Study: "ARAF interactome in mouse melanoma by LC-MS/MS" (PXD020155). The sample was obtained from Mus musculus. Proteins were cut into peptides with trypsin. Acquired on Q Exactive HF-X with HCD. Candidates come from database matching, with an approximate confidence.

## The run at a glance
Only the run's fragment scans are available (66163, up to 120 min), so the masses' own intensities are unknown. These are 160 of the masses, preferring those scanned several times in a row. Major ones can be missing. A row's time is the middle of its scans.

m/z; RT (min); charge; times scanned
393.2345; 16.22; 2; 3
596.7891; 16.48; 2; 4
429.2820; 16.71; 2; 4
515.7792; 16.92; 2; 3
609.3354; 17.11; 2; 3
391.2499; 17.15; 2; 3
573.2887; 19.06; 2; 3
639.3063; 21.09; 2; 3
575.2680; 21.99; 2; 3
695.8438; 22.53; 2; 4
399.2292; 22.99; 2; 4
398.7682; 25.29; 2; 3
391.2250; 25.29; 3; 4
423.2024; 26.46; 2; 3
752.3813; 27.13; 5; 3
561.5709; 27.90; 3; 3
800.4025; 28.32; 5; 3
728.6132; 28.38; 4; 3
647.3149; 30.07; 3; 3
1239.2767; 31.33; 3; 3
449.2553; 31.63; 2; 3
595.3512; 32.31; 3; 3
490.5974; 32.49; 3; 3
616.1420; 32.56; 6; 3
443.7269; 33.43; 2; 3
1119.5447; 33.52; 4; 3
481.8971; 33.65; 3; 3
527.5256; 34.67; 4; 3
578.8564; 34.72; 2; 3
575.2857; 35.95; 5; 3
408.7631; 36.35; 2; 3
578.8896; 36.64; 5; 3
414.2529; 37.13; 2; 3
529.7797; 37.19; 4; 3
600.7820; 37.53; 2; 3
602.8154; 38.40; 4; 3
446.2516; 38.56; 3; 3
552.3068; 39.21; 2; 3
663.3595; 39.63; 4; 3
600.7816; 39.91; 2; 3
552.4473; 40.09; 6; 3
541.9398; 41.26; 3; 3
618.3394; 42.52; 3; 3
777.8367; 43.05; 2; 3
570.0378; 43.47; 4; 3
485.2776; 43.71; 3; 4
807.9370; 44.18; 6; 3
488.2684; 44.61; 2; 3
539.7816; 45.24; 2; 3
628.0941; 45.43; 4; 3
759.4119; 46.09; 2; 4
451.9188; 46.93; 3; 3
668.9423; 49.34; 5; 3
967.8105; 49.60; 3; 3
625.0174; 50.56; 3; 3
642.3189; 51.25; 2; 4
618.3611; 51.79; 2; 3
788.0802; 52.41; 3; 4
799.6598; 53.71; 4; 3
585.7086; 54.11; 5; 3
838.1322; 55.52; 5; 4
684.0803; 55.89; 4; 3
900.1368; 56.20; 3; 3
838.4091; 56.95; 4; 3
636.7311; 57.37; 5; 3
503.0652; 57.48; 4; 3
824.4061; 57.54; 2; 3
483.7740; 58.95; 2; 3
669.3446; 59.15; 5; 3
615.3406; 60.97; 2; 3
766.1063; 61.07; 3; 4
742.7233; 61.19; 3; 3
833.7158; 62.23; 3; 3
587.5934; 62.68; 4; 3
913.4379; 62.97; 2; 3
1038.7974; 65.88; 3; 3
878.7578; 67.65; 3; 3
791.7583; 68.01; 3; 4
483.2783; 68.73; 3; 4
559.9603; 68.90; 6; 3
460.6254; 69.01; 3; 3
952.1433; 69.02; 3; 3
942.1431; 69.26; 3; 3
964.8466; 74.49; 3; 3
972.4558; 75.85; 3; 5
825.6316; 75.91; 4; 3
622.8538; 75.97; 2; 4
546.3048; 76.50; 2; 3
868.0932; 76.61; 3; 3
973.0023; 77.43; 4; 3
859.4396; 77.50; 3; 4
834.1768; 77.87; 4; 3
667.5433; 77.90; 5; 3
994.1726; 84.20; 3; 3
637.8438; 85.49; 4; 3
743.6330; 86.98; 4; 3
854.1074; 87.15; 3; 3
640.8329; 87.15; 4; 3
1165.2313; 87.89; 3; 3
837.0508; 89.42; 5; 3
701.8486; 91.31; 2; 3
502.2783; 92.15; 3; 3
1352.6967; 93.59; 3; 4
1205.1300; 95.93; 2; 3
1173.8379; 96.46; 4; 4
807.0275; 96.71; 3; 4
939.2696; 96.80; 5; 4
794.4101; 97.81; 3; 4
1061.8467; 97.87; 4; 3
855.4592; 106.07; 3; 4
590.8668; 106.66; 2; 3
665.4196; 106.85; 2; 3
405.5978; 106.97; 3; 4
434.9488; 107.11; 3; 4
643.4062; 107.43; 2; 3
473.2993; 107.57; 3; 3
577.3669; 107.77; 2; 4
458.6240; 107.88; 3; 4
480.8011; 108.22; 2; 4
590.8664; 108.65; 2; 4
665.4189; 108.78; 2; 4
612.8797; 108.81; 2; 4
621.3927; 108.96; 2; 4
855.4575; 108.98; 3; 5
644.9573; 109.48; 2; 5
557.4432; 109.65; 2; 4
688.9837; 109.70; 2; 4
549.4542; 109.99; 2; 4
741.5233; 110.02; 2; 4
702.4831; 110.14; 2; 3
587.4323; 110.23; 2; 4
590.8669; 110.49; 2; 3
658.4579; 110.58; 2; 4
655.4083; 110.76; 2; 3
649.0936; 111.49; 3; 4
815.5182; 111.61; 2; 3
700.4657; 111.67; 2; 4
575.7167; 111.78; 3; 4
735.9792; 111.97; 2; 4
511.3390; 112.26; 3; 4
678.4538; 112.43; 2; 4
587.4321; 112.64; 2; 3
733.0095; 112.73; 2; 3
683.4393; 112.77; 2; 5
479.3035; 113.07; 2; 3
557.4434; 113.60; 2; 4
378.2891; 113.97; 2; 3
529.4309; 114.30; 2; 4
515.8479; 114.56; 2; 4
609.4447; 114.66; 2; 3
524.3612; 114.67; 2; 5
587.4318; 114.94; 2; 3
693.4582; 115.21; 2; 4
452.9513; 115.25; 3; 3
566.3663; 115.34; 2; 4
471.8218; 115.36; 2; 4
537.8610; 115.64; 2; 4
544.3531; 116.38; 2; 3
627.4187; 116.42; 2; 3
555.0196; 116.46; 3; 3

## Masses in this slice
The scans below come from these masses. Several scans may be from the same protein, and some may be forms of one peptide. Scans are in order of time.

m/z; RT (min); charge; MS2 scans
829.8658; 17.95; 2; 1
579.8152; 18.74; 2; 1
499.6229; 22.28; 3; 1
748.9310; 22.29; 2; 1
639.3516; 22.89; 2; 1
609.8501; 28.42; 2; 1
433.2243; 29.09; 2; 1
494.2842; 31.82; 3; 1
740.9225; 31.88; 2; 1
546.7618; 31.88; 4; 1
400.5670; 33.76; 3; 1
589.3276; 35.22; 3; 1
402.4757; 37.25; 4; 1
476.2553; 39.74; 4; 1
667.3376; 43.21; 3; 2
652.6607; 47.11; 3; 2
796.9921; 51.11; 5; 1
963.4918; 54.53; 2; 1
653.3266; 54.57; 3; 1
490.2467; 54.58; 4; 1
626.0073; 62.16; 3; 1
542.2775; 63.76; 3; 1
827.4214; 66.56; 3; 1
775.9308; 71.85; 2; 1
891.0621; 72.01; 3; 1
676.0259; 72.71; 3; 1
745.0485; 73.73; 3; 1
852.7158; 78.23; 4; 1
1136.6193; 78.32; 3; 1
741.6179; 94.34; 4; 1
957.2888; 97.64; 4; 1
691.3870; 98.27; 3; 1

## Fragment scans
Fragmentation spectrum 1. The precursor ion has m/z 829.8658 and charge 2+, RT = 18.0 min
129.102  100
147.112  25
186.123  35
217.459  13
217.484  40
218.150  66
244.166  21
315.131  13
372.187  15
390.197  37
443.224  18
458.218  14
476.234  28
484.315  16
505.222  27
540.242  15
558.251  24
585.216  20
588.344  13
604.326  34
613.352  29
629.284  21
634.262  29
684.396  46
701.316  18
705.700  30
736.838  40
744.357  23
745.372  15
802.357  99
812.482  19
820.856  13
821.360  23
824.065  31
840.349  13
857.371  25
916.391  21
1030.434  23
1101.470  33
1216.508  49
Annotation: 129.10 y1-H2O, 802.36 y8, 218.15 y2, 1216.51 y12, 736.84 y15 2+, 390.20 y4, 186.12 GK internal, 1101.47 y11, 634.26 y6, 505.22 y5, 147.11 y1, 857.37 b9, 558.25 b6, 1030.43 y10, 821.36 precursor-NH3 2+, 629.28 b7, 916.39 y9, 585.22 PAEN(deam)GD internal, 701.32 y14 2+, 443.22 b5, 372.19 y4-H2O, 540.24 b6-H2O, 315.13 b4, 840.35 b9-NH3, 820.86 precursor-H2O 2+
Candidates:
#1 ADAGKDANNPAEN(deam)GDAK, 0.99

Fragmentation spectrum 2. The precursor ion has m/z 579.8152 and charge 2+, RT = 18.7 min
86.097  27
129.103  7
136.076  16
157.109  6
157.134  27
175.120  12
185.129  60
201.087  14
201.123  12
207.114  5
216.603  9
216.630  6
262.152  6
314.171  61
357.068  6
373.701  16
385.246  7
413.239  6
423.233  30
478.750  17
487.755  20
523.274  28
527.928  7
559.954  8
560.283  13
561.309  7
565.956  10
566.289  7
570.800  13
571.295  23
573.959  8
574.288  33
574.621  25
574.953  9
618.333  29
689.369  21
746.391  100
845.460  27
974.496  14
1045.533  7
Annotation: 746.39 y8, 314.17 b3, 185.13 b2, 423.23 y9 2+, 618.33 y6, 523.27 y11 2+, 157.13 a2, 86.10 imm L/I, 845.46 y9, 689.37 y7, 487.76 y10 2+, 478.75 y10-H2O 2+, 373.70 y8 2+, 974.50 y10, 201.09 AE internal, 175.12 y1, 561.31 y5, 385.25 a4, 1045.53 y11, 157.11 y1-H2O, 413.24 b4, 262.15 y2
Candidates:
#1 IAEVGAGGNKSR, 0.99

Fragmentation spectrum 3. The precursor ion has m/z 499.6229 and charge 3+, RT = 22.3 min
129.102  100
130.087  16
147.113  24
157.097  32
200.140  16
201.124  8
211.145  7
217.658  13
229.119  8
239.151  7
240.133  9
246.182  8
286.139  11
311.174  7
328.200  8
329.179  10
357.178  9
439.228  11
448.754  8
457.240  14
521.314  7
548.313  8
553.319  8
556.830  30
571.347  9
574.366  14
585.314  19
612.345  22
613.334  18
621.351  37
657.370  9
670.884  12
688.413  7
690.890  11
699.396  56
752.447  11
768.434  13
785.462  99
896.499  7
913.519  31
Annotation: 129.10 a2, 785.46 y7, 699.40 y13 2+, 621.35 y11 2+, 157.10 b2, 913.52 y8, 556.83 y10 2+, 147.11 y1, 612.35 y11-H2O 2+, 130.09 y1-NH3, 200.14 y3-NH3 2+, 574.37 y5, 457.24 EAKQ internal, 768.43 y7-NH3, 670.88 y12 2+, 286.14 GVE internal, 329.18 EAK internal, 357.18 GVEA internal, 201.12 VE-CO internal, 548.31 y10-NH3 2+, 328.20 AKQ internal, 448.75 y8-NH3 2+, 229.12 VE internal, 688.41 y6, 896.50 y8-NH3, 521.31 y9 2+
Candidates:
#1 VGVEAKQPNSAIRK, 0.99

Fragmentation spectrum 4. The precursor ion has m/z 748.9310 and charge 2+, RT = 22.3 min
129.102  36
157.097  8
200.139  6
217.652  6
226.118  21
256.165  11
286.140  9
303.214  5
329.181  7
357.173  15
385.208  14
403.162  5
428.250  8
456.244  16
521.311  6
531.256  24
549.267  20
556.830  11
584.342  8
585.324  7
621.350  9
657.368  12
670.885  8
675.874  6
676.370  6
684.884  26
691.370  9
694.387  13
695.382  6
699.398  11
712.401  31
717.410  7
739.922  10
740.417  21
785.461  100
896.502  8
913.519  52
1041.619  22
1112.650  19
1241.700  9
Same neutral mass as scan 3, at another charge and at about the same time. Recurring here: that scan's b2, y7, y8, y9 2+, y10 2+, y11 2+, y12 2+ and y13 2+.
Annotation: 785.46 y7, 913.52 y8, 129.10 a2, 712.40 b7, 1041.62 y9, 740.42 precursor-NH3 2+, 226.12 QP internal, 1112.65 y10, 456.24 b5, 357.17 GVEA internal, 385.21 b4, 694.39 b7-H2O, 556.83 y10 2+, 256.17 b3, 699.40 y13 2+, 739.92 precursor-H2O 2+, 286.14 GVE internal, 1241.70 y11, 621.35 y11 2+, 670.89 y12 2+, 428.25 a5, 584.34 b6, 157.10 b2, 896.50 y8-NH3, 329.18 EAK internal, 200.14 AK internal, 676.37 b13 2+ M+1, 675.87 b13 2+, 521.31 y9 2+, 303.21 y2
Candidates:
#1 VGVEAKQPNSAIRK, 0.99

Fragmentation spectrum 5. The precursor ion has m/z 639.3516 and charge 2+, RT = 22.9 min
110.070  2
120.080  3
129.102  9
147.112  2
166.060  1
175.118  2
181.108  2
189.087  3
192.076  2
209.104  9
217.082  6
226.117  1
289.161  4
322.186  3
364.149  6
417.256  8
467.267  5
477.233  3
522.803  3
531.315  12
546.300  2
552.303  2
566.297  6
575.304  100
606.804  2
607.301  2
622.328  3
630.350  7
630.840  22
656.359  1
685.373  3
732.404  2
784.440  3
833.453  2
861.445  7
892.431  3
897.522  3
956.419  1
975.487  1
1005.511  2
Annotation: 630.84 precursor-NH3 2+, 531.32 y8 2+, 129.10 y1-H2O, 417.26 y3, 861.45 b7, 630.35 precursor-H2O 2+, 364.15 b3, 566.30 b9 2+, 217.08 b2, 189.09 a2, 522.80 y8-NH3 2+, 784.44 y6-NH3, 120.08 imm F, 477.23 b4, 685.37 y5-NH3, 897.52 y7-NH3, 147.11 y1, 833.45 a7, 546.30 y4, 732.40 b6, 975.49 b8
Candidates:
#1 SEFLVRENRK, 0.99

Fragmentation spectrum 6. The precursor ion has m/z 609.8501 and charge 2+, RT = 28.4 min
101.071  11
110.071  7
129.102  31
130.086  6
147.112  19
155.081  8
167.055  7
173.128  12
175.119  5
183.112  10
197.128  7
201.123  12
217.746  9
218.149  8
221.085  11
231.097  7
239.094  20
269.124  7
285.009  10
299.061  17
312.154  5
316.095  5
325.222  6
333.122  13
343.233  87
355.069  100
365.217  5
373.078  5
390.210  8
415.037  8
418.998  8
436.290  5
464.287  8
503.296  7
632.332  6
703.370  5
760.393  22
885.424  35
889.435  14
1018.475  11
Annotation: 129.10 y1-H2O, 147.11 y1, 201.12 y2-NH3, 218.15 y2, 130.09 y1-NH3
Candidates:
#1 TFVRGGVVNAAK, 0.60
#2 none of these, 0.40
Probable second peptide in the scan: VTEEGAELSQR, charge 2, m/z 609.80; its peaks: 175.12 y1, 390.21 y3, 503.30 y4, 632.33 y5, 703.37 y6, 760.39 y7, 889.44 y8, 1018.48 y9

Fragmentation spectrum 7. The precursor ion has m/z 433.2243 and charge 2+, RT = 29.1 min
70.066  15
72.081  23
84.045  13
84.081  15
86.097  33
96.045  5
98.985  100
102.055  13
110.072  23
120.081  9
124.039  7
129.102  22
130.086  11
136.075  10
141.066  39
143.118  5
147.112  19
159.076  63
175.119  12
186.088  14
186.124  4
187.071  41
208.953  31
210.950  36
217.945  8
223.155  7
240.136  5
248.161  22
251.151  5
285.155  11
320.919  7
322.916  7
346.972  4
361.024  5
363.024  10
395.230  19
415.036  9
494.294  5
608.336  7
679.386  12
Annotation: 159.08 a2, 187.07 b2, 72.08 imm V, 129.10 y1-H2O, 248.16 y2, 395.23 y3, 147.11 y1, 84.08 imm K-NH3, 84.05 imm E-H2O, 102.06 imm E, 679.39 y6, 130.09 y1-NH3, 285.16 ANV internal, 120.08 imm F, 608.34 y5, 494.29 y4
Candidates:
#1 GEANVFTK, 0.99

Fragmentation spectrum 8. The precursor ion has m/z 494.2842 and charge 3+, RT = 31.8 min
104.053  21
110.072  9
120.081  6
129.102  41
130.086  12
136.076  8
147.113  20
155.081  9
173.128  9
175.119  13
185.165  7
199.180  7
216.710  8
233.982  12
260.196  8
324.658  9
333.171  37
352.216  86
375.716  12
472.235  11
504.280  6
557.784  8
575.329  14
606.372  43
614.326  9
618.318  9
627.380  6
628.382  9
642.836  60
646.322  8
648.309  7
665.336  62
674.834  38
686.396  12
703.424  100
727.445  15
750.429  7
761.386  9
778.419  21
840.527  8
Annotation: 703.42 y6, 352.22 y6 2+, 665.34 b7, 606.37 y5, 129.10 y1-H2O, 333.17 b7 2+, 778.42 b8, 147.11 y1, 130.09 y1-NH3, 686.40 y6-NH3, 110.07 imm H, 155.08 PG internal, 761.39 b8-NH3, 324.66 b7-NH3 2+, 750.43 a8, 648.31 b7-NH3, 120.08 imm F
Candidates:
#1 KGHAVGDIPGVRFK, 0.90

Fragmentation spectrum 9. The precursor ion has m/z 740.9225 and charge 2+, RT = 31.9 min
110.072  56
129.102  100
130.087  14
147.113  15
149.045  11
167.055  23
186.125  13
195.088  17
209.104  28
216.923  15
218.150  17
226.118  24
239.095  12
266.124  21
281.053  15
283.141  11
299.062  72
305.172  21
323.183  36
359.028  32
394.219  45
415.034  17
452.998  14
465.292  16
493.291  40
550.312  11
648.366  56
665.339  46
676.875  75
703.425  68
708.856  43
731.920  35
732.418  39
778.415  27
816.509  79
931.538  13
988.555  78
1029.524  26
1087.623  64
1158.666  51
Same neutral mass as scan 8, at another charge and at about the same time. Recurring here: that scan's b7, b8, y1 and y6.
Annotation: 129.10 y1-H2O, 816.51 y7, 988.56 y9, 676.88 y13 2+, 703.43 y6, 1087.62 y10, 110.07 imm H, 648.37 y12 2+, 1158.67 y11, 665.34 b7, 394.22 b4, 493.29 b5, 732.42 precursor-NH3 2+, 323.18 b3, 731.92 precursor-H2O 2+, 209.10 HA internal, 778.42 b8, 266.12 GHA internal, 305.17 b3-H2O, 195.09 GH internal, 465.29 a5, 147.11 y1, 130.09 y1-NH3, 931.54 y8, 186.13 b2, 550.31 b6
Candidates:
#1 KGHAVGDIPGVRFK, 0.99

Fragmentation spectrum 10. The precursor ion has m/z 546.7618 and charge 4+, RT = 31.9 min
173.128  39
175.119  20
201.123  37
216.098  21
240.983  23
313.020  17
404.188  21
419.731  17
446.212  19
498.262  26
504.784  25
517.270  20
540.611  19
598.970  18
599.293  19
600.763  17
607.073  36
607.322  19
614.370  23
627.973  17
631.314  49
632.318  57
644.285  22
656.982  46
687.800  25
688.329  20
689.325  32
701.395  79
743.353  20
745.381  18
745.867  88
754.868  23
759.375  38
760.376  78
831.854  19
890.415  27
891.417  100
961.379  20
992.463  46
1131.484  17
Annotation: 701.40 y6, 656.98 y18 3+, 504.78 y9 2+, 216.10 b2, 175.12 y1, 627.97 y17 3+, 419.73 y7 2+
Candidates:
#1 TNSSDSERSPDLGHSTQIPR, 0.90
Probable second peptide in the scan: VTMQNLNDR, charge 2, m/z 545.77; its peaks: 201.12 b2, 404.19 y3, 517.27 y4, 631.31 y5, 759.38 y6, 890.42 y7

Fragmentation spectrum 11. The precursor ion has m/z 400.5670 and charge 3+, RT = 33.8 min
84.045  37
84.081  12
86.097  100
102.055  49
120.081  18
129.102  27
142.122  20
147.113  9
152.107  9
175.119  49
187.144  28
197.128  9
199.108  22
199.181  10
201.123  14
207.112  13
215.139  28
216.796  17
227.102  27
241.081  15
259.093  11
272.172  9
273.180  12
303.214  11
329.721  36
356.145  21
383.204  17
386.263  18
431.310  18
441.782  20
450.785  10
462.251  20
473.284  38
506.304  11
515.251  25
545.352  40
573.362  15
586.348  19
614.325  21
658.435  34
Annotation: 86.10 imm L/I, 102.06 imm E, 175.12 y1, 473.28 y4, 84.05 imm E-H2O, 515.25 b5, 614.33 b6
Candidates:
#1 RATEGVLGLQR, 0.90

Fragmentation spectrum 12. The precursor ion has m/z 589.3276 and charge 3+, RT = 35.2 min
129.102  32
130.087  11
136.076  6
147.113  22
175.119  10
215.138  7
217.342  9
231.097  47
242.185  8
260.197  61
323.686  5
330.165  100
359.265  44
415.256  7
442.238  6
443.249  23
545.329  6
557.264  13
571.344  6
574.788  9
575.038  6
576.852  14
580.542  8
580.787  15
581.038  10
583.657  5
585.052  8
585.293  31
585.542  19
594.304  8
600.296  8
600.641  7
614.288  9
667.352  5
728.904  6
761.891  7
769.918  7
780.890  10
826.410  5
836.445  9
Annotation: 576.85 y10 2+, 175.12 y1, 614.29 b5, 574.79 b10-H2O 2+, 769.92 y13 2+, 583.66 precursor-NH3 3+, 667.35 b12-NH3 2+
Candidates:
#1 AREQEAREPVLAQLR, 0.60
#2 none of these, 0.40

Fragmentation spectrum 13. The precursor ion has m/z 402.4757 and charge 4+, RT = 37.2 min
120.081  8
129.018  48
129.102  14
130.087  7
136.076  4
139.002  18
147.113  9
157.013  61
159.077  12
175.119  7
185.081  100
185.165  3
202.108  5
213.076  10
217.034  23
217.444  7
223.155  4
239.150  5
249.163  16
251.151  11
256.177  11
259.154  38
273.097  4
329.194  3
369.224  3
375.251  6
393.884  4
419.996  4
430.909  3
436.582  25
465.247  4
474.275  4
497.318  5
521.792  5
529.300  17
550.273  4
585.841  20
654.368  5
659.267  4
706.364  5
Annotation: 436.58 y11 3+, 585.84 y10 2+, 529.30 y9 2+, 249.16 y4 2+, 129.10 y1-H2O, 159.08 a2, 147.11 y1, 120.08 imm F, 130.09 y1-NH3, 497.32 y4, 654.37 y11 2+, 474.28 y12 3+
Candidates:
#1 DALHLGFAREPRPK, 0.90

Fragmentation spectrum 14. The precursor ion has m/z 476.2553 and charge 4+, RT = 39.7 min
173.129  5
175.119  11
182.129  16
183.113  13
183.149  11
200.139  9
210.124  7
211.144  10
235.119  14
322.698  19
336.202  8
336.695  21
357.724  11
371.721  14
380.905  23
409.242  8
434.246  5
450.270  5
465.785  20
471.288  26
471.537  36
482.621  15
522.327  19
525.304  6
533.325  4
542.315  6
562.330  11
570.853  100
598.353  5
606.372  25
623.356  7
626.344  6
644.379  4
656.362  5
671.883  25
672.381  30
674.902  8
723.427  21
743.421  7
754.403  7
Annotation: 626.34 y11 2+
Candidates:
#1 IYSLSSQPIDHEGIKSK, 0.60
#2 none of these, 0.40

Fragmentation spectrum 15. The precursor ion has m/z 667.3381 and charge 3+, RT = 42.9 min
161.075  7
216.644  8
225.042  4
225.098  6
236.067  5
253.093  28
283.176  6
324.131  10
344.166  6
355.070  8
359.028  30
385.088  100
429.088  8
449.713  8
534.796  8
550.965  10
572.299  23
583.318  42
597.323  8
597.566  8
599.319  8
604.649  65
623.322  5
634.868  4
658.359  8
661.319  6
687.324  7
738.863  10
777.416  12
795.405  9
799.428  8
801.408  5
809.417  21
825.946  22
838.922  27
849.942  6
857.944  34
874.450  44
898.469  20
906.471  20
Annotation: 604.65 y20 3+, 857.94 y19 2+, 572.30 y19 3+, 809.42 y18 2+, 906.47 y20 2+, 449.71 y10 2+, 687.32 y7, 161.08 a2, 344.17 y7 2+
Candidates:
#1 GMPPPLR(me2)GGPGGPGGP(ox)GGPMGR, 0.20
#2 GMPPPLR(me2)GGPGGPGGPGGPM(ox)GR, 0.20
#3 none of these, 0.60

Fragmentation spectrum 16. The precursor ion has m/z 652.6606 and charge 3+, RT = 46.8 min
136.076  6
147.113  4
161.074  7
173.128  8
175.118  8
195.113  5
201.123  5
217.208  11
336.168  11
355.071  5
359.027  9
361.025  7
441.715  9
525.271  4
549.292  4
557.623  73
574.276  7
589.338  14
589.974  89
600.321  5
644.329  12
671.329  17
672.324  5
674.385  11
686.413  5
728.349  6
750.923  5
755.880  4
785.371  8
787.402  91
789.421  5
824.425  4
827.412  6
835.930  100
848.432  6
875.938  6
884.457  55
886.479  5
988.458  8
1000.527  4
Annotation: 835.93 y19 2+, 787.40 y18 2+, 589.97 y20 3+, 557.62 y19 3+, 884.46 y20 2+, 671.33 y7, 336.17 y7 2+, 441.72 y10 2+, 175.12 y1, 785.37 y9, 574.28 y6, 161.07 a2, 728.35 y8, 827.41 y19-NH3 2+, 875.94 y20-NH3 2+, 195.11 PP internal
Candidates:
#1 GMPPPLRGGPGGPGGPGGPMGR, 0.90

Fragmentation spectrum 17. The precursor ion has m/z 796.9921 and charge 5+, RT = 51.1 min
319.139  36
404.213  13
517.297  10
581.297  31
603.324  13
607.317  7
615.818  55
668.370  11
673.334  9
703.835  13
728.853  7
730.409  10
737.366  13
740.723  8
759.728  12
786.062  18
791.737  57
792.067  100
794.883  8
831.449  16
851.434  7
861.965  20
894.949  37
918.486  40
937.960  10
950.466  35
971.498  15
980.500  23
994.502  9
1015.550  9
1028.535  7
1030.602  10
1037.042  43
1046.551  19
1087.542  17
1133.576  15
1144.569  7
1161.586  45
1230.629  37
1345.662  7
Annotation: 861.97 b17 2+, 703.84 y14 2+, 668.37 y6, 1015.55 b20 2+
Candidates:
#1 ISLQDLSKERRPGGAGGPPIGDEDEGGEASAEHPAVEPR, 0.60
#2 none of these, 0.40

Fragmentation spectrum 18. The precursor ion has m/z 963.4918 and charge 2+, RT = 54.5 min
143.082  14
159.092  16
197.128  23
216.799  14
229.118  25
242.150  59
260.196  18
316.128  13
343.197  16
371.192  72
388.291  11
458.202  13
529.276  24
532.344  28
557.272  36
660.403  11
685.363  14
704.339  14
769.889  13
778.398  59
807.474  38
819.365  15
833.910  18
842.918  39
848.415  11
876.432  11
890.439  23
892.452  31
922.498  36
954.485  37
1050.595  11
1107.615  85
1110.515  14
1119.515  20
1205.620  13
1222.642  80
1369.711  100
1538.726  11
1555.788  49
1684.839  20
Annotation: 1369.71 y12, 1107.62 y10, 1222.64 y11, 371.19 b4, 778.40 y13 2+, 242.15 b3, 1555.79 y13, 842.92 y14 2+, 807.47 y7, 954.49 precursor-H2O 2+, 557.27 b5, 922.50 y8, 892.45 y15 2+, 532.34 y5, 229.12 VE internal, 529.28 a5, 890.44 b16 2+, 1119.52 b10, 1684.84 y14, 260.20 y2, 159.09 imm W, 343.20 a4, 819.37 b7, 143.08 b2, 704.34 b6, 685.36 y12 2+, 1205.62 y11-NH3, 316.13 EW internal, 769.89 y13-NH3 2+, 388.29 y3, 1050.60 y9, 660.40 y6
Candidates:
#1 AAVEWFDGKDFQGSKLK, 0.99

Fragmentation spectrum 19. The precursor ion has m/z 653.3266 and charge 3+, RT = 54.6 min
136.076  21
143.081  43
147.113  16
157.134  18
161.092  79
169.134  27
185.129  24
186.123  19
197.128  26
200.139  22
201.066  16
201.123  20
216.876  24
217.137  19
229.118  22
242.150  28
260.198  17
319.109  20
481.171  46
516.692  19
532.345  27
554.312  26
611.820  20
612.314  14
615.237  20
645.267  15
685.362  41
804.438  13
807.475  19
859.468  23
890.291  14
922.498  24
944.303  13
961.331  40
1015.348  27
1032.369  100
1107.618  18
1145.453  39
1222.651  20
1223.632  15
Relative to scan 18, the neutral mass is about 31.99 Da heavier. The peaks in common include scan 18's b3, y2, y5, y7, y8, y10, y11 and y12 2+.
Annotation: 481.17 W(diox)FD internal, 143.08 b2, 685.36 y12 2+, 242.15 b3, 532.35 y5, 554.31 y10 2+, 922.50 y8, 611.82 y11 2+, 1222.65 y11, 807.48 y7, 1107.62 y10, 260.20 y2, 147.11 y1
Candidates:
#1 AAVEW(diox)FDGKDFQGSKLK, 0.85
#2 none of these, 0.15

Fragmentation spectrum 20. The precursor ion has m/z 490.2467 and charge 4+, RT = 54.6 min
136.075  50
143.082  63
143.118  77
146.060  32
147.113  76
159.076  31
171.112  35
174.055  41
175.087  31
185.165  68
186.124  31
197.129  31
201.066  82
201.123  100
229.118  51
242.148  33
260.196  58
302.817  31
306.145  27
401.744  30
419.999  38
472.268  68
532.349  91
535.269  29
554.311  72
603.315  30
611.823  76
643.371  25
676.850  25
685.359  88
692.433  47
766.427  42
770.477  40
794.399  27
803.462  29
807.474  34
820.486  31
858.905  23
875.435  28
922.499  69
Same neutral mass as scan 19, in a different charge state and at about the same time. The peaks in common include that scan's y1, y2, y5, y7, y8, y10 2+, y11 2+ and y12 2+.
Annotation: 201.12 VE-CO internal, 532.35 y5, 685.36 y12 2+, 143.12 AV-CO internal, 147.11 y1, 611.82 y11 2+, 554.31 y10 2+, 922.50 y8, 143.08 b2, 260.20 y2, 229.12 VE internal, 171.11 AV internal, 807.47 y7, 242.15 b3, 186.12 GK internal, 603.32 y11-NH3 2+, 794.40 y13 2+, 676.85 y12-NH3 2+, 643.37 y6-NH3, 858.91 y14 2+
Candidates:
#1 AAVEW(diox)FDGKDFQGSKLK, 0.90

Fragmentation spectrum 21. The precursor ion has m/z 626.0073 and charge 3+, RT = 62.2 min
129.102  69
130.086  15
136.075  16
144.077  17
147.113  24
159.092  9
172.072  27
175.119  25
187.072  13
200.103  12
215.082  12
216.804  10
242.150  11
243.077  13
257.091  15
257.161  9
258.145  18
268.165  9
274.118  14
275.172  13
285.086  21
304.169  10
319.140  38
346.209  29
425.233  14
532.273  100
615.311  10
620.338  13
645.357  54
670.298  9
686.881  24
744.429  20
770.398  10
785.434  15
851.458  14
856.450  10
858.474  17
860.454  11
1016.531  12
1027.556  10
Annotation: 175.12 y1, 686.88 y11 2+, 785.43 b7, 851.46 b14 2+, 425.23 y6 2+, 620.34 precursor-NH3 3+, 1027.56 b9, 856.45 y14-NH3 2+, 304.17 y4 2+
Candidates:
#1 FAERPALLELERFER, 0.90

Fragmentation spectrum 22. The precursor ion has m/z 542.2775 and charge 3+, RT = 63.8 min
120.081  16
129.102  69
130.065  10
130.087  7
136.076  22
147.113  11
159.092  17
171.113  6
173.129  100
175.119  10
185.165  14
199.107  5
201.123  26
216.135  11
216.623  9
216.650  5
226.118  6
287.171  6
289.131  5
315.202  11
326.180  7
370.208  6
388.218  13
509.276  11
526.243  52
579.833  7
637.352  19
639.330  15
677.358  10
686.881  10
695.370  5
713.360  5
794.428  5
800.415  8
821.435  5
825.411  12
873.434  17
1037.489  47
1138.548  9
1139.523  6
Annotation: 173.13 a2, 526.24 y4, 1037.49 y8, 201.12 b2, 136.08 imm Y, 159.09 imm W, 639.33 y5, 388.22 ASKT internal, 825.41 y6, 216.14 SK internal, 175.12 y1, 1138.55 y9, 800.42 b8, 171.11 LG internal, 287.17 ASK internal, 199.11 TP internal, 289.13 y2-NH3
Candidates:
#1 SLASKTPDWLGYMR, 0.99

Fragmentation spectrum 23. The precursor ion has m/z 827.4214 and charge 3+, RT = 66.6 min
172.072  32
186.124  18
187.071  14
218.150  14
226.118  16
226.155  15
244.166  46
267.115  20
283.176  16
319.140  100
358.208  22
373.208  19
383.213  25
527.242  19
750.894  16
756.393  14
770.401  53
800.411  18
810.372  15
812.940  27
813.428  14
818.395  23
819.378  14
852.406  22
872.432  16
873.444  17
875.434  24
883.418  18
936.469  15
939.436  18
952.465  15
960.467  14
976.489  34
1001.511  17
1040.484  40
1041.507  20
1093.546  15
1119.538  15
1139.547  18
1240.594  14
Annotation: 1040.48 y9, 976.49 y9-CH4SO, 875.43 y8-CH4SO, 852.41 y7, 1139.55 y10, 939.44 y8, 1240.59 y11, 187.07 b2
Candidates:
#1 GEVSVALKEQQATVTSSIM(ox)QAMR, 0.60
#2 GEVSVALKEQQATVTSSIMQAM(ox)R, 0.30

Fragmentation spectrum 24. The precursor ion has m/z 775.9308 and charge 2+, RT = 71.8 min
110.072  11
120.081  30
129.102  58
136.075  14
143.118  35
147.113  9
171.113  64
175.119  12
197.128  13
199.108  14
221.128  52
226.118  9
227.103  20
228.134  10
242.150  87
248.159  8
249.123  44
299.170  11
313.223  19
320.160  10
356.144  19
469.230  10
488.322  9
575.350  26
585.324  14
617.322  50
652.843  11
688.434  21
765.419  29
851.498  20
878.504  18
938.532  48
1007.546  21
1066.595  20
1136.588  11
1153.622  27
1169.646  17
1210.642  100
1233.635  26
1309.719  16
Annotation: 1210.64 y11, 242.15 b3, 171.11 b2, 938.53 y8, 143.12 a2, 1153.62 y10, 575.35 y5, 688.43 y6, 851.50 y7, 1066.60 y9, 1309.72 y12, 136.08 imm Y, 175.12 y1, 299.17 AAVG internal, 1136.59 y10-NH3, 228.13 AVG internal, 488.32 y4
Candidates:
#1 VAAVGSQSYLSSILR, 0.99
Probable second peptide in the scan: TFAPEEISAM(ox)VLTK, charge 2, m/z 776.90; its peaks: 147.11 y1, 248.16 y2, 249.12 b2, 320.16 b3, 765.42 y7, 878.50 y8, 1007.55 y9, 1233.64 y11

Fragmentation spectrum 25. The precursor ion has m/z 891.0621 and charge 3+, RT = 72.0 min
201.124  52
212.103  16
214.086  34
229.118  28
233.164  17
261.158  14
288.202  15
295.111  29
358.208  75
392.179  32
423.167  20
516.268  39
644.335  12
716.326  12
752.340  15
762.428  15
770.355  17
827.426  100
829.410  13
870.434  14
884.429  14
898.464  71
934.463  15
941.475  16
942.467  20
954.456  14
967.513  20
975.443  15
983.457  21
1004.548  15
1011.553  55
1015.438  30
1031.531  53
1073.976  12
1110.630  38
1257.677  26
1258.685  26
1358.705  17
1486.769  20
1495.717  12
Annotation: none made
Candidates: no confident match
Several fragments fit a peptide of similar m/z: FM(ox)QTFVLAPEGSVPNK, charge 2, m/z 890.95; its peaks: 261.16 y2, 295.11 b2, 358.21 y3, 423.17 b3, 770.36 b6, 827.43 y8, 898.46 y9, 1011.55 y10, 1257.68 y12

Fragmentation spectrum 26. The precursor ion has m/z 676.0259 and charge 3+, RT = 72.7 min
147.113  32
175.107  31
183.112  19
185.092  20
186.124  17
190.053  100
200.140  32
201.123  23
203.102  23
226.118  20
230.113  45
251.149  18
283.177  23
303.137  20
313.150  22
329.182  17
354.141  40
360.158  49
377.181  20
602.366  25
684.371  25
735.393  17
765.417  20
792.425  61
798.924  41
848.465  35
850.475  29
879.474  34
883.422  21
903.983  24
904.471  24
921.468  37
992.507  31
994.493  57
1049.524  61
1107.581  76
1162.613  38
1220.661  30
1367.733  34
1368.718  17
Annotation: 1107.58 y9, 994.49 y8, 230.11 TQ internal, 798.92 y13 2+, 848.47 y14 2+, 879.47 y7, 1367.73 y11, 147.11 y1, 175.11 a2, 1220.66 y10, 684.37 y11 2+, 602.37 y5, 903.98 y15-NH3 2+, 203.10 b2, 201.12 VT internal, 313.15 b3-H2O, 377.18 TQF internal, 185.09 b2-H2O, 765.42 y6, 183.11 VT-H2O internal, 329.18 TQV internal, 186.12 y2-H2O
Candidates:
#1 TTQVTQFILDNYIERGK, 0.99

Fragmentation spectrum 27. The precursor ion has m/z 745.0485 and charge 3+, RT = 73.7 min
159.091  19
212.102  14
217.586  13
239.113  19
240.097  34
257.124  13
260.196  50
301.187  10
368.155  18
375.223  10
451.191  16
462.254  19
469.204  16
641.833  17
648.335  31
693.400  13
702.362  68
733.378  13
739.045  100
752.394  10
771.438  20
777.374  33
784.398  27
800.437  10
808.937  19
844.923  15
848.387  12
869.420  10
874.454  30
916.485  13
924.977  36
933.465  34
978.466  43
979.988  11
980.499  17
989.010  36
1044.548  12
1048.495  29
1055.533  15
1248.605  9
Annotation: 739.05 precursor-H2O 3+, 702.36 y18 3+, 260.20 y2, 978.47 b17-H2O 2+, 924.98 y16 2+, 989.01 y17 2+, 240.10 b2-NH3, 933.47 y8, 777.37 y6, 648.34 y5, 874.45 y15 2+, 1048.50 y9, 784.40 b14-H2O 2+, 462.25 y4, 159.09 imm W, 808.94 y14 2+, 239.11 b2-H2O, 368.16 b3-NH3, 980.50 y17-NH3 2+, 641.83 b11-H2O 2+, 469.20 b4-NH3, 1055.53 b9-NH3, 257.12 b2, 869.42 b7-NH3, 752.39 y13 2+, 375.22 y3, 1248.61 y11
Candidates:
#1 QQQTMLRVSIDGVEWSDIK, 0.99

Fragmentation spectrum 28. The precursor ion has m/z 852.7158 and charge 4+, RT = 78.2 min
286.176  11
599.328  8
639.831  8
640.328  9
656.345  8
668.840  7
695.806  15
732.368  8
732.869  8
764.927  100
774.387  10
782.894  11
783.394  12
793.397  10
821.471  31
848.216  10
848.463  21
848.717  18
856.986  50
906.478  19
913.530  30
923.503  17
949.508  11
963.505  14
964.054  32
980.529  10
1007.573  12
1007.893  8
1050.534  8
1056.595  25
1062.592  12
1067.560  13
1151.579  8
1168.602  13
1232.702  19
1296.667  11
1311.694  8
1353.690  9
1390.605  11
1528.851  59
Annotation: 764.93 y14 2+, 1528.85 y14, 856.99 y16 2+, 964.05 y18 2+, 821.47 y15 2+, 913.53 y17 2+, 1056.60 y20 2+, 848.46 precursor-NH3 4+, 1232.70 y11, 906.48 b9-NH3, 848.72 precursor-NH3 4+ M+1, 923.50 b9, 963.51 b10-NH3, 1168.60 b12, 1067.56 b11, 783.39 b16-NH3 2+, 1062.59 y9, 782.89 b16-H2O 2+, 286.18 TIA internal, 949.51 y8, 1296.67 b13, 980.53 b10, 848.22 precursor-H2O 4+, 793.40 b8-NH3, 1353.69 b14, 640.33 b13-NH3 2+, 639.83 b13-H2O 2+, 656.35 b6, 1151.58 b12-NH3, 599.33 b5, 732.87 b15-NH3 2+, 1050.53 b11-NH3, 732.37 b15-H2O 2+, 668.84 b14-NH3 2+
Candidates:
#1 QTVNRGPGLGSTQGQTIALPAQGLIEFRDALAK, 0.99

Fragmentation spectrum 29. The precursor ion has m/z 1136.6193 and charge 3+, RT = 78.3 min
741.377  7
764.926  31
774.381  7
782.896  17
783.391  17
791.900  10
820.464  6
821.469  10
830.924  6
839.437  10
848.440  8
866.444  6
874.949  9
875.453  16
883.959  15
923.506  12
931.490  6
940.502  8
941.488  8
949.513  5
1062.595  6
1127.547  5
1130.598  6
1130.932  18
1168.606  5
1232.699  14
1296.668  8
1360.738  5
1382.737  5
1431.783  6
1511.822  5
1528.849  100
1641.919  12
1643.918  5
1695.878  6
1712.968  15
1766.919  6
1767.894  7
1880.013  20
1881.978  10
Same neutral mass as scan 28, in a different charge state and at about the same time. The peaks in common include that scan's b12, b13, y8, y9, y11, y14, y14 2+ and y15 2+.
Annotation: 1528.85 y14, 764.93 y14 2+, 1880.01 b19, 1130.93 precursor-NH3 3+, 783.39 b16-NH3 2+, 782.90 b16-H2O 2+, 875.45 b18-NH3 2+, 1712.97 y16, 883.96 b18 2+, 1232.70 y11, 1641.92 y15, 923.51 b9, 791.90 b16 2+, 821.47 y15 2+, 839.44 b17-H2O 2+, 874.95 b18-H2O 2+, 1296.67 b13, 848.44 b17 2+, 940.50 b19 2+, 741.38 b15 2+, 1431.78 y13, 820.46 y7, 931.49 y8-H2O, 1062.60 y9, 1766.92 b18, 1695.88 b17, 1168.61 b12, 949.51 y8, 1511.82 y14-NH3
Candidates:
#1 QTVNRGPGLGSTQGQTIALPAQGLIEFRDALAK, 0.90

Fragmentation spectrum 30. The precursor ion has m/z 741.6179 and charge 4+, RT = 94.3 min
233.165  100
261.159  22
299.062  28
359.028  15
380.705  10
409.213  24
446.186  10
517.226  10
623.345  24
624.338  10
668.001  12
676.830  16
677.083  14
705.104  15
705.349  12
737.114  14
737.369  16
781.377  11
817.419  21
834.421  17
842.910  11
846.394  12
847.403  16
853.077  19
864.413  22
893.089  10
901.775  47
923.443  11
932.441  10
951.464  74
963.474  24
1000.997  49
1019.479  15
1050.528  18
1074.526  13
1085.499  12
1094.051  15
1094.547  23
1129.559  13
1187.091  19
Annotation: 233.17 a2, 951.46 y16 2+, 1001.00 y17 2+, 901.78 y24 3+, 409.21 y7 2+, 623.35 y5, 963.47 b9, 1094.55 y19 2+ M+1, 864.41 b8, 261.16 b2, 817.42 y7, 1187.09 y21 2+, 853.08 b23 3+, 1050.53 y18 2+, 834.42 y22 3+, 737.37 precursor-NH3 4+, 1094.05 y19 2+, 1019.48 y9, 737.11 precursor-H2O 4+, 1129.56 y20 2+, 846.39 b8-H2O, 842.91 b15 2+, 932.44 y8, 380.71 y6 2+, 446.19 SDKD internal
Candidates:
#1 FISDKDASVVGFFRDLFSDGHSEFLK, 0.99

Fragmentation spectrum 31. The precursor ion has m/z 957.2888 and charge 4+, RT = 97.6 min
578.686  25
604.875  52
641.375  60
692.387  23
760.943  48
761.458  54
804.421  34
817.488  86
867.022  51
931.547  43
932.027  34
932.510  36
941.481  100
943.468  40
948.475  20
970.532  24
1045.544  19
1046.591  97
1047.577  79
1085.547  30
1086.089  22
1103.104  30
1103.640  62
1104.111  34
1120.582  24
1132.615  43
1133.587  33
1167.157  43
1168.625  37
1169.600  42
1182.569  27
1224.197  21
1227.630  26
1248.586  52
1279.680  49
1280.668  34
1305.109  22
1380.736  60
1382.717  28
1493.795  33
Annotation: 1046.59 b19 2+, 817.49 b15 2+, 641.38 y5, 1380.74 y11, 604.88 b10 2+, 867.02 b16 2+, 1279.68 y10, 760.94 b14 2+, 1132.62 y9, 931.55 b17 2+, 1167.16 b21 2+, 932.51 y7, 1493.80 y12
Candidates:
#1 RILRSNEIILPASGLVETELQLTFSLQYPHFLK, 0.90

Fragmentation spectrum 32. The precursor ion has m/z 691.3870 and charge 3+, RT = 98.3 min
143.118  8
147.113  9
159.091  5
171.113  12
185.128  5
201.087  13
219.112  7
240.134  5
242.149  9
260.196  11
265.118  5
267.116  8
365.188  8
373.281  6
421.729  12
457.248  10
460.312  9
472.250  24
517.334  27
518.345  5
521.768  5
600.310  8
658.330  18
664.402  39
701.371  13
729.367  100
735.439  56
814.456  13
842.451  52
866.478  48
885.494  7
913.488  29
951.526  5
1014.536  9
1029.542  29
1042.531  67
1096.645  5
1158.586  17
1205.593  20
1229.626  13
Against scan 24, this peptide measures about 521.29 Da heavier. Shared peaks include that scan's b2 and b3. Moved by the same mass: scan 24's y5 to 1096.65 (y9 here).
Annotation: 866.48 y15 2+, 171.11 b2, 242.15 b3, 147.11 y1, 143.12 a2, 1096.65 y9, 951.53 y17 2+
Candidates:
#1 VAAVGSQSYLSSILRFFVK, 0.90
Probable second peptide in the scan: RTVDWALAEYMAFGSLLK, charge 3, m/z 691.03; its peaks: 260.20 y2, 373.28 y3, 460.31 y4, 472.25 b4, 517.33 y5, 658.33 b5, 664.40 y6, 729.37 b6, 735.44 y7, 842.45 b7, 913.49 b8, 1029.54 y9, 1042.53 b9, 1158.59 y10, 1205.59 b10, 1229.63 y11

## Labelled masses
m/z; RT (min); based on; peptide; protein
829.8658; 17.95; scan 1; ADAGKDANNPAEN(deam)GDAK; Hmgn2
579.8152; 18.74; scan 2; IAEVGAGGNKSR; Pura
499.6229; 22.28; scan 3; VGVEAKQPNSAIRK; Rps23
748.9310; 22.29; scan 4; VGVEAKQPNSAIRK; Rps23
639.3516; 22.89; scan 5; SEFLVRENRK; Pura (or a close relative)
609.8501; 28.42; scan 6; TFVRGGVVNAAK (uncertain); U2surp, if the peptide is right
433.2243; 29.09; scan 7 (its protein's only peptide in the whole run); GEANVFTK; Riok2 (rests on one peptide)
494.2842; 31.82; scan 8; KGHAVGDIPGVRFK; Rps23
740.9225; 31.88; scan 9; KGHAVGDIPGVRFK; Rps23
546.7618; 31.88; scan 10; TNSSDSERSPDLGHSTQIPR; Pacs1
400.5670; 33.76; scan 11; RATEGVLGLQR; Ppp1r12c
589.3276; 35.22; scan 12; AREQEAREPVLAQLR (uncertain); Edc4, if the peptide is right
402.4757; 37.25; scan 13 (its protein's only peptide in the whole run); DALHLGFAREPRPK; Zfp36l2 (rests on one peptide)
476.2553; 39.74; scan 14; IYSLSSQPIDHEGIKSK (uncertain); Pacs1, if the peptide is right
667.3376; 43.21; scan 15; GMPPPLR(me2)GGPGGPGGP(ox)GGPMGR (only a guess); Ewsr1, if the peptide is right
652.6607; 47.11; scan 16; GMPPPLRGGPGGPGGPGGPMGR; Ewsr1
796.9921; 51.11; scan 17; ISLQDLSKERRPGGAGGPPIGDEDEGGEASAEHPAVEPR (uncertain); Ppp1r12c, if the peptide is right
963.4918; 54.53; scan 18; AAVEWFDGKDFQGSKLK; Ewsr1
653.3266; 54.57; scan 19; AAVEW(diox)FDGKDFQGSKLK; Ewsr1
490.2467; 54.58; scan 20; AAVEW(diox)FDGKDFQGSKLK; Ewsr1
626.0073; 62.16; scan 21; FAERPALLELERFER; Ppp1r12c
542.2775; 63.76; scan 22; SLASKTPDWLGYMR; Pacs1
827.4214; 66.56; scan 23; GEVSVALKEQQATVTSSIM(ox)QAMR (site uncertain); Edc4
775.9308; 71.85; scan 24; VAAVGSQSYLSSILR; Pacs1
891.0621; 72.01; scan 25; unassigned; -
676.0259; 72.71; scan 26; TTQVTQFILDNYIERGK; Dhx36
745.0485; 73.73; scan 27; QQQTMLRVSIDGVEWSDIK; Pacs1
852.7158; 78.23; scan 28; QTVNRGPGLGSTQGQTIALPAQGLIEFRDALAK; Pura
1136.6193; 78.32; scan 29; QTVNRGPGLGSTQGQTIALPAQGLIEFRDALAK; Pura
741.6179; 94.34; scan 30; FISDKDASVVGFFRDLFSDGHSEFLK; Pdia3
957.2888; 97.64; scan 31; RILRSNEIILPASGLVETELQLTFSLQYPHFLK; Pacs1
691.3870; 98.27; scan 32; VAAVGSQSYLSSILRFFVK; Pacs1

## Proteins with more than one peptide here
- Scans 2, 5, 28 and 29: 3 peptides of Transcriptional activator protein Pur-alpha (Pura, P42669). These scans cover residues 87-98, 144-153 and 171-203 of its 321 residues. 1 of the peptides could also come from a close relative.
- Scans 3, 4, 8 and 9: 2 peptides of Small ribosomal subunit protein uS12 (Rps23, P62267). These scans cover residues 55-68 and 108-121 of its 143 residues.
- Scans 10, 22, 24, 27, 31 and 32: 6 peptides of Phosphofurin acidic cluster sorting protein 1 (Pacs1, Q8K212). These scans cover residues 150-182, 524-543, 624-656 and 917-935 of its 961 residues. Scan 14 may belong here too.
- Scans 11 and 21: 2 peptides of Protein phosphatase 1 regulatory subunit 12C (Ppp1r12c, Q3UMT1). These scans cover residues 441-451 and 725-739 of its 782 residues. Scan 17 may belong here too.
- Scans 16, 18, 19 and 20: 2 peptides of RNA-binding protein EWS (Ewsr1, Q61545). These scans cover residues 424-440 and 464-485 of its 655 residues. Scan 15 may belong here too.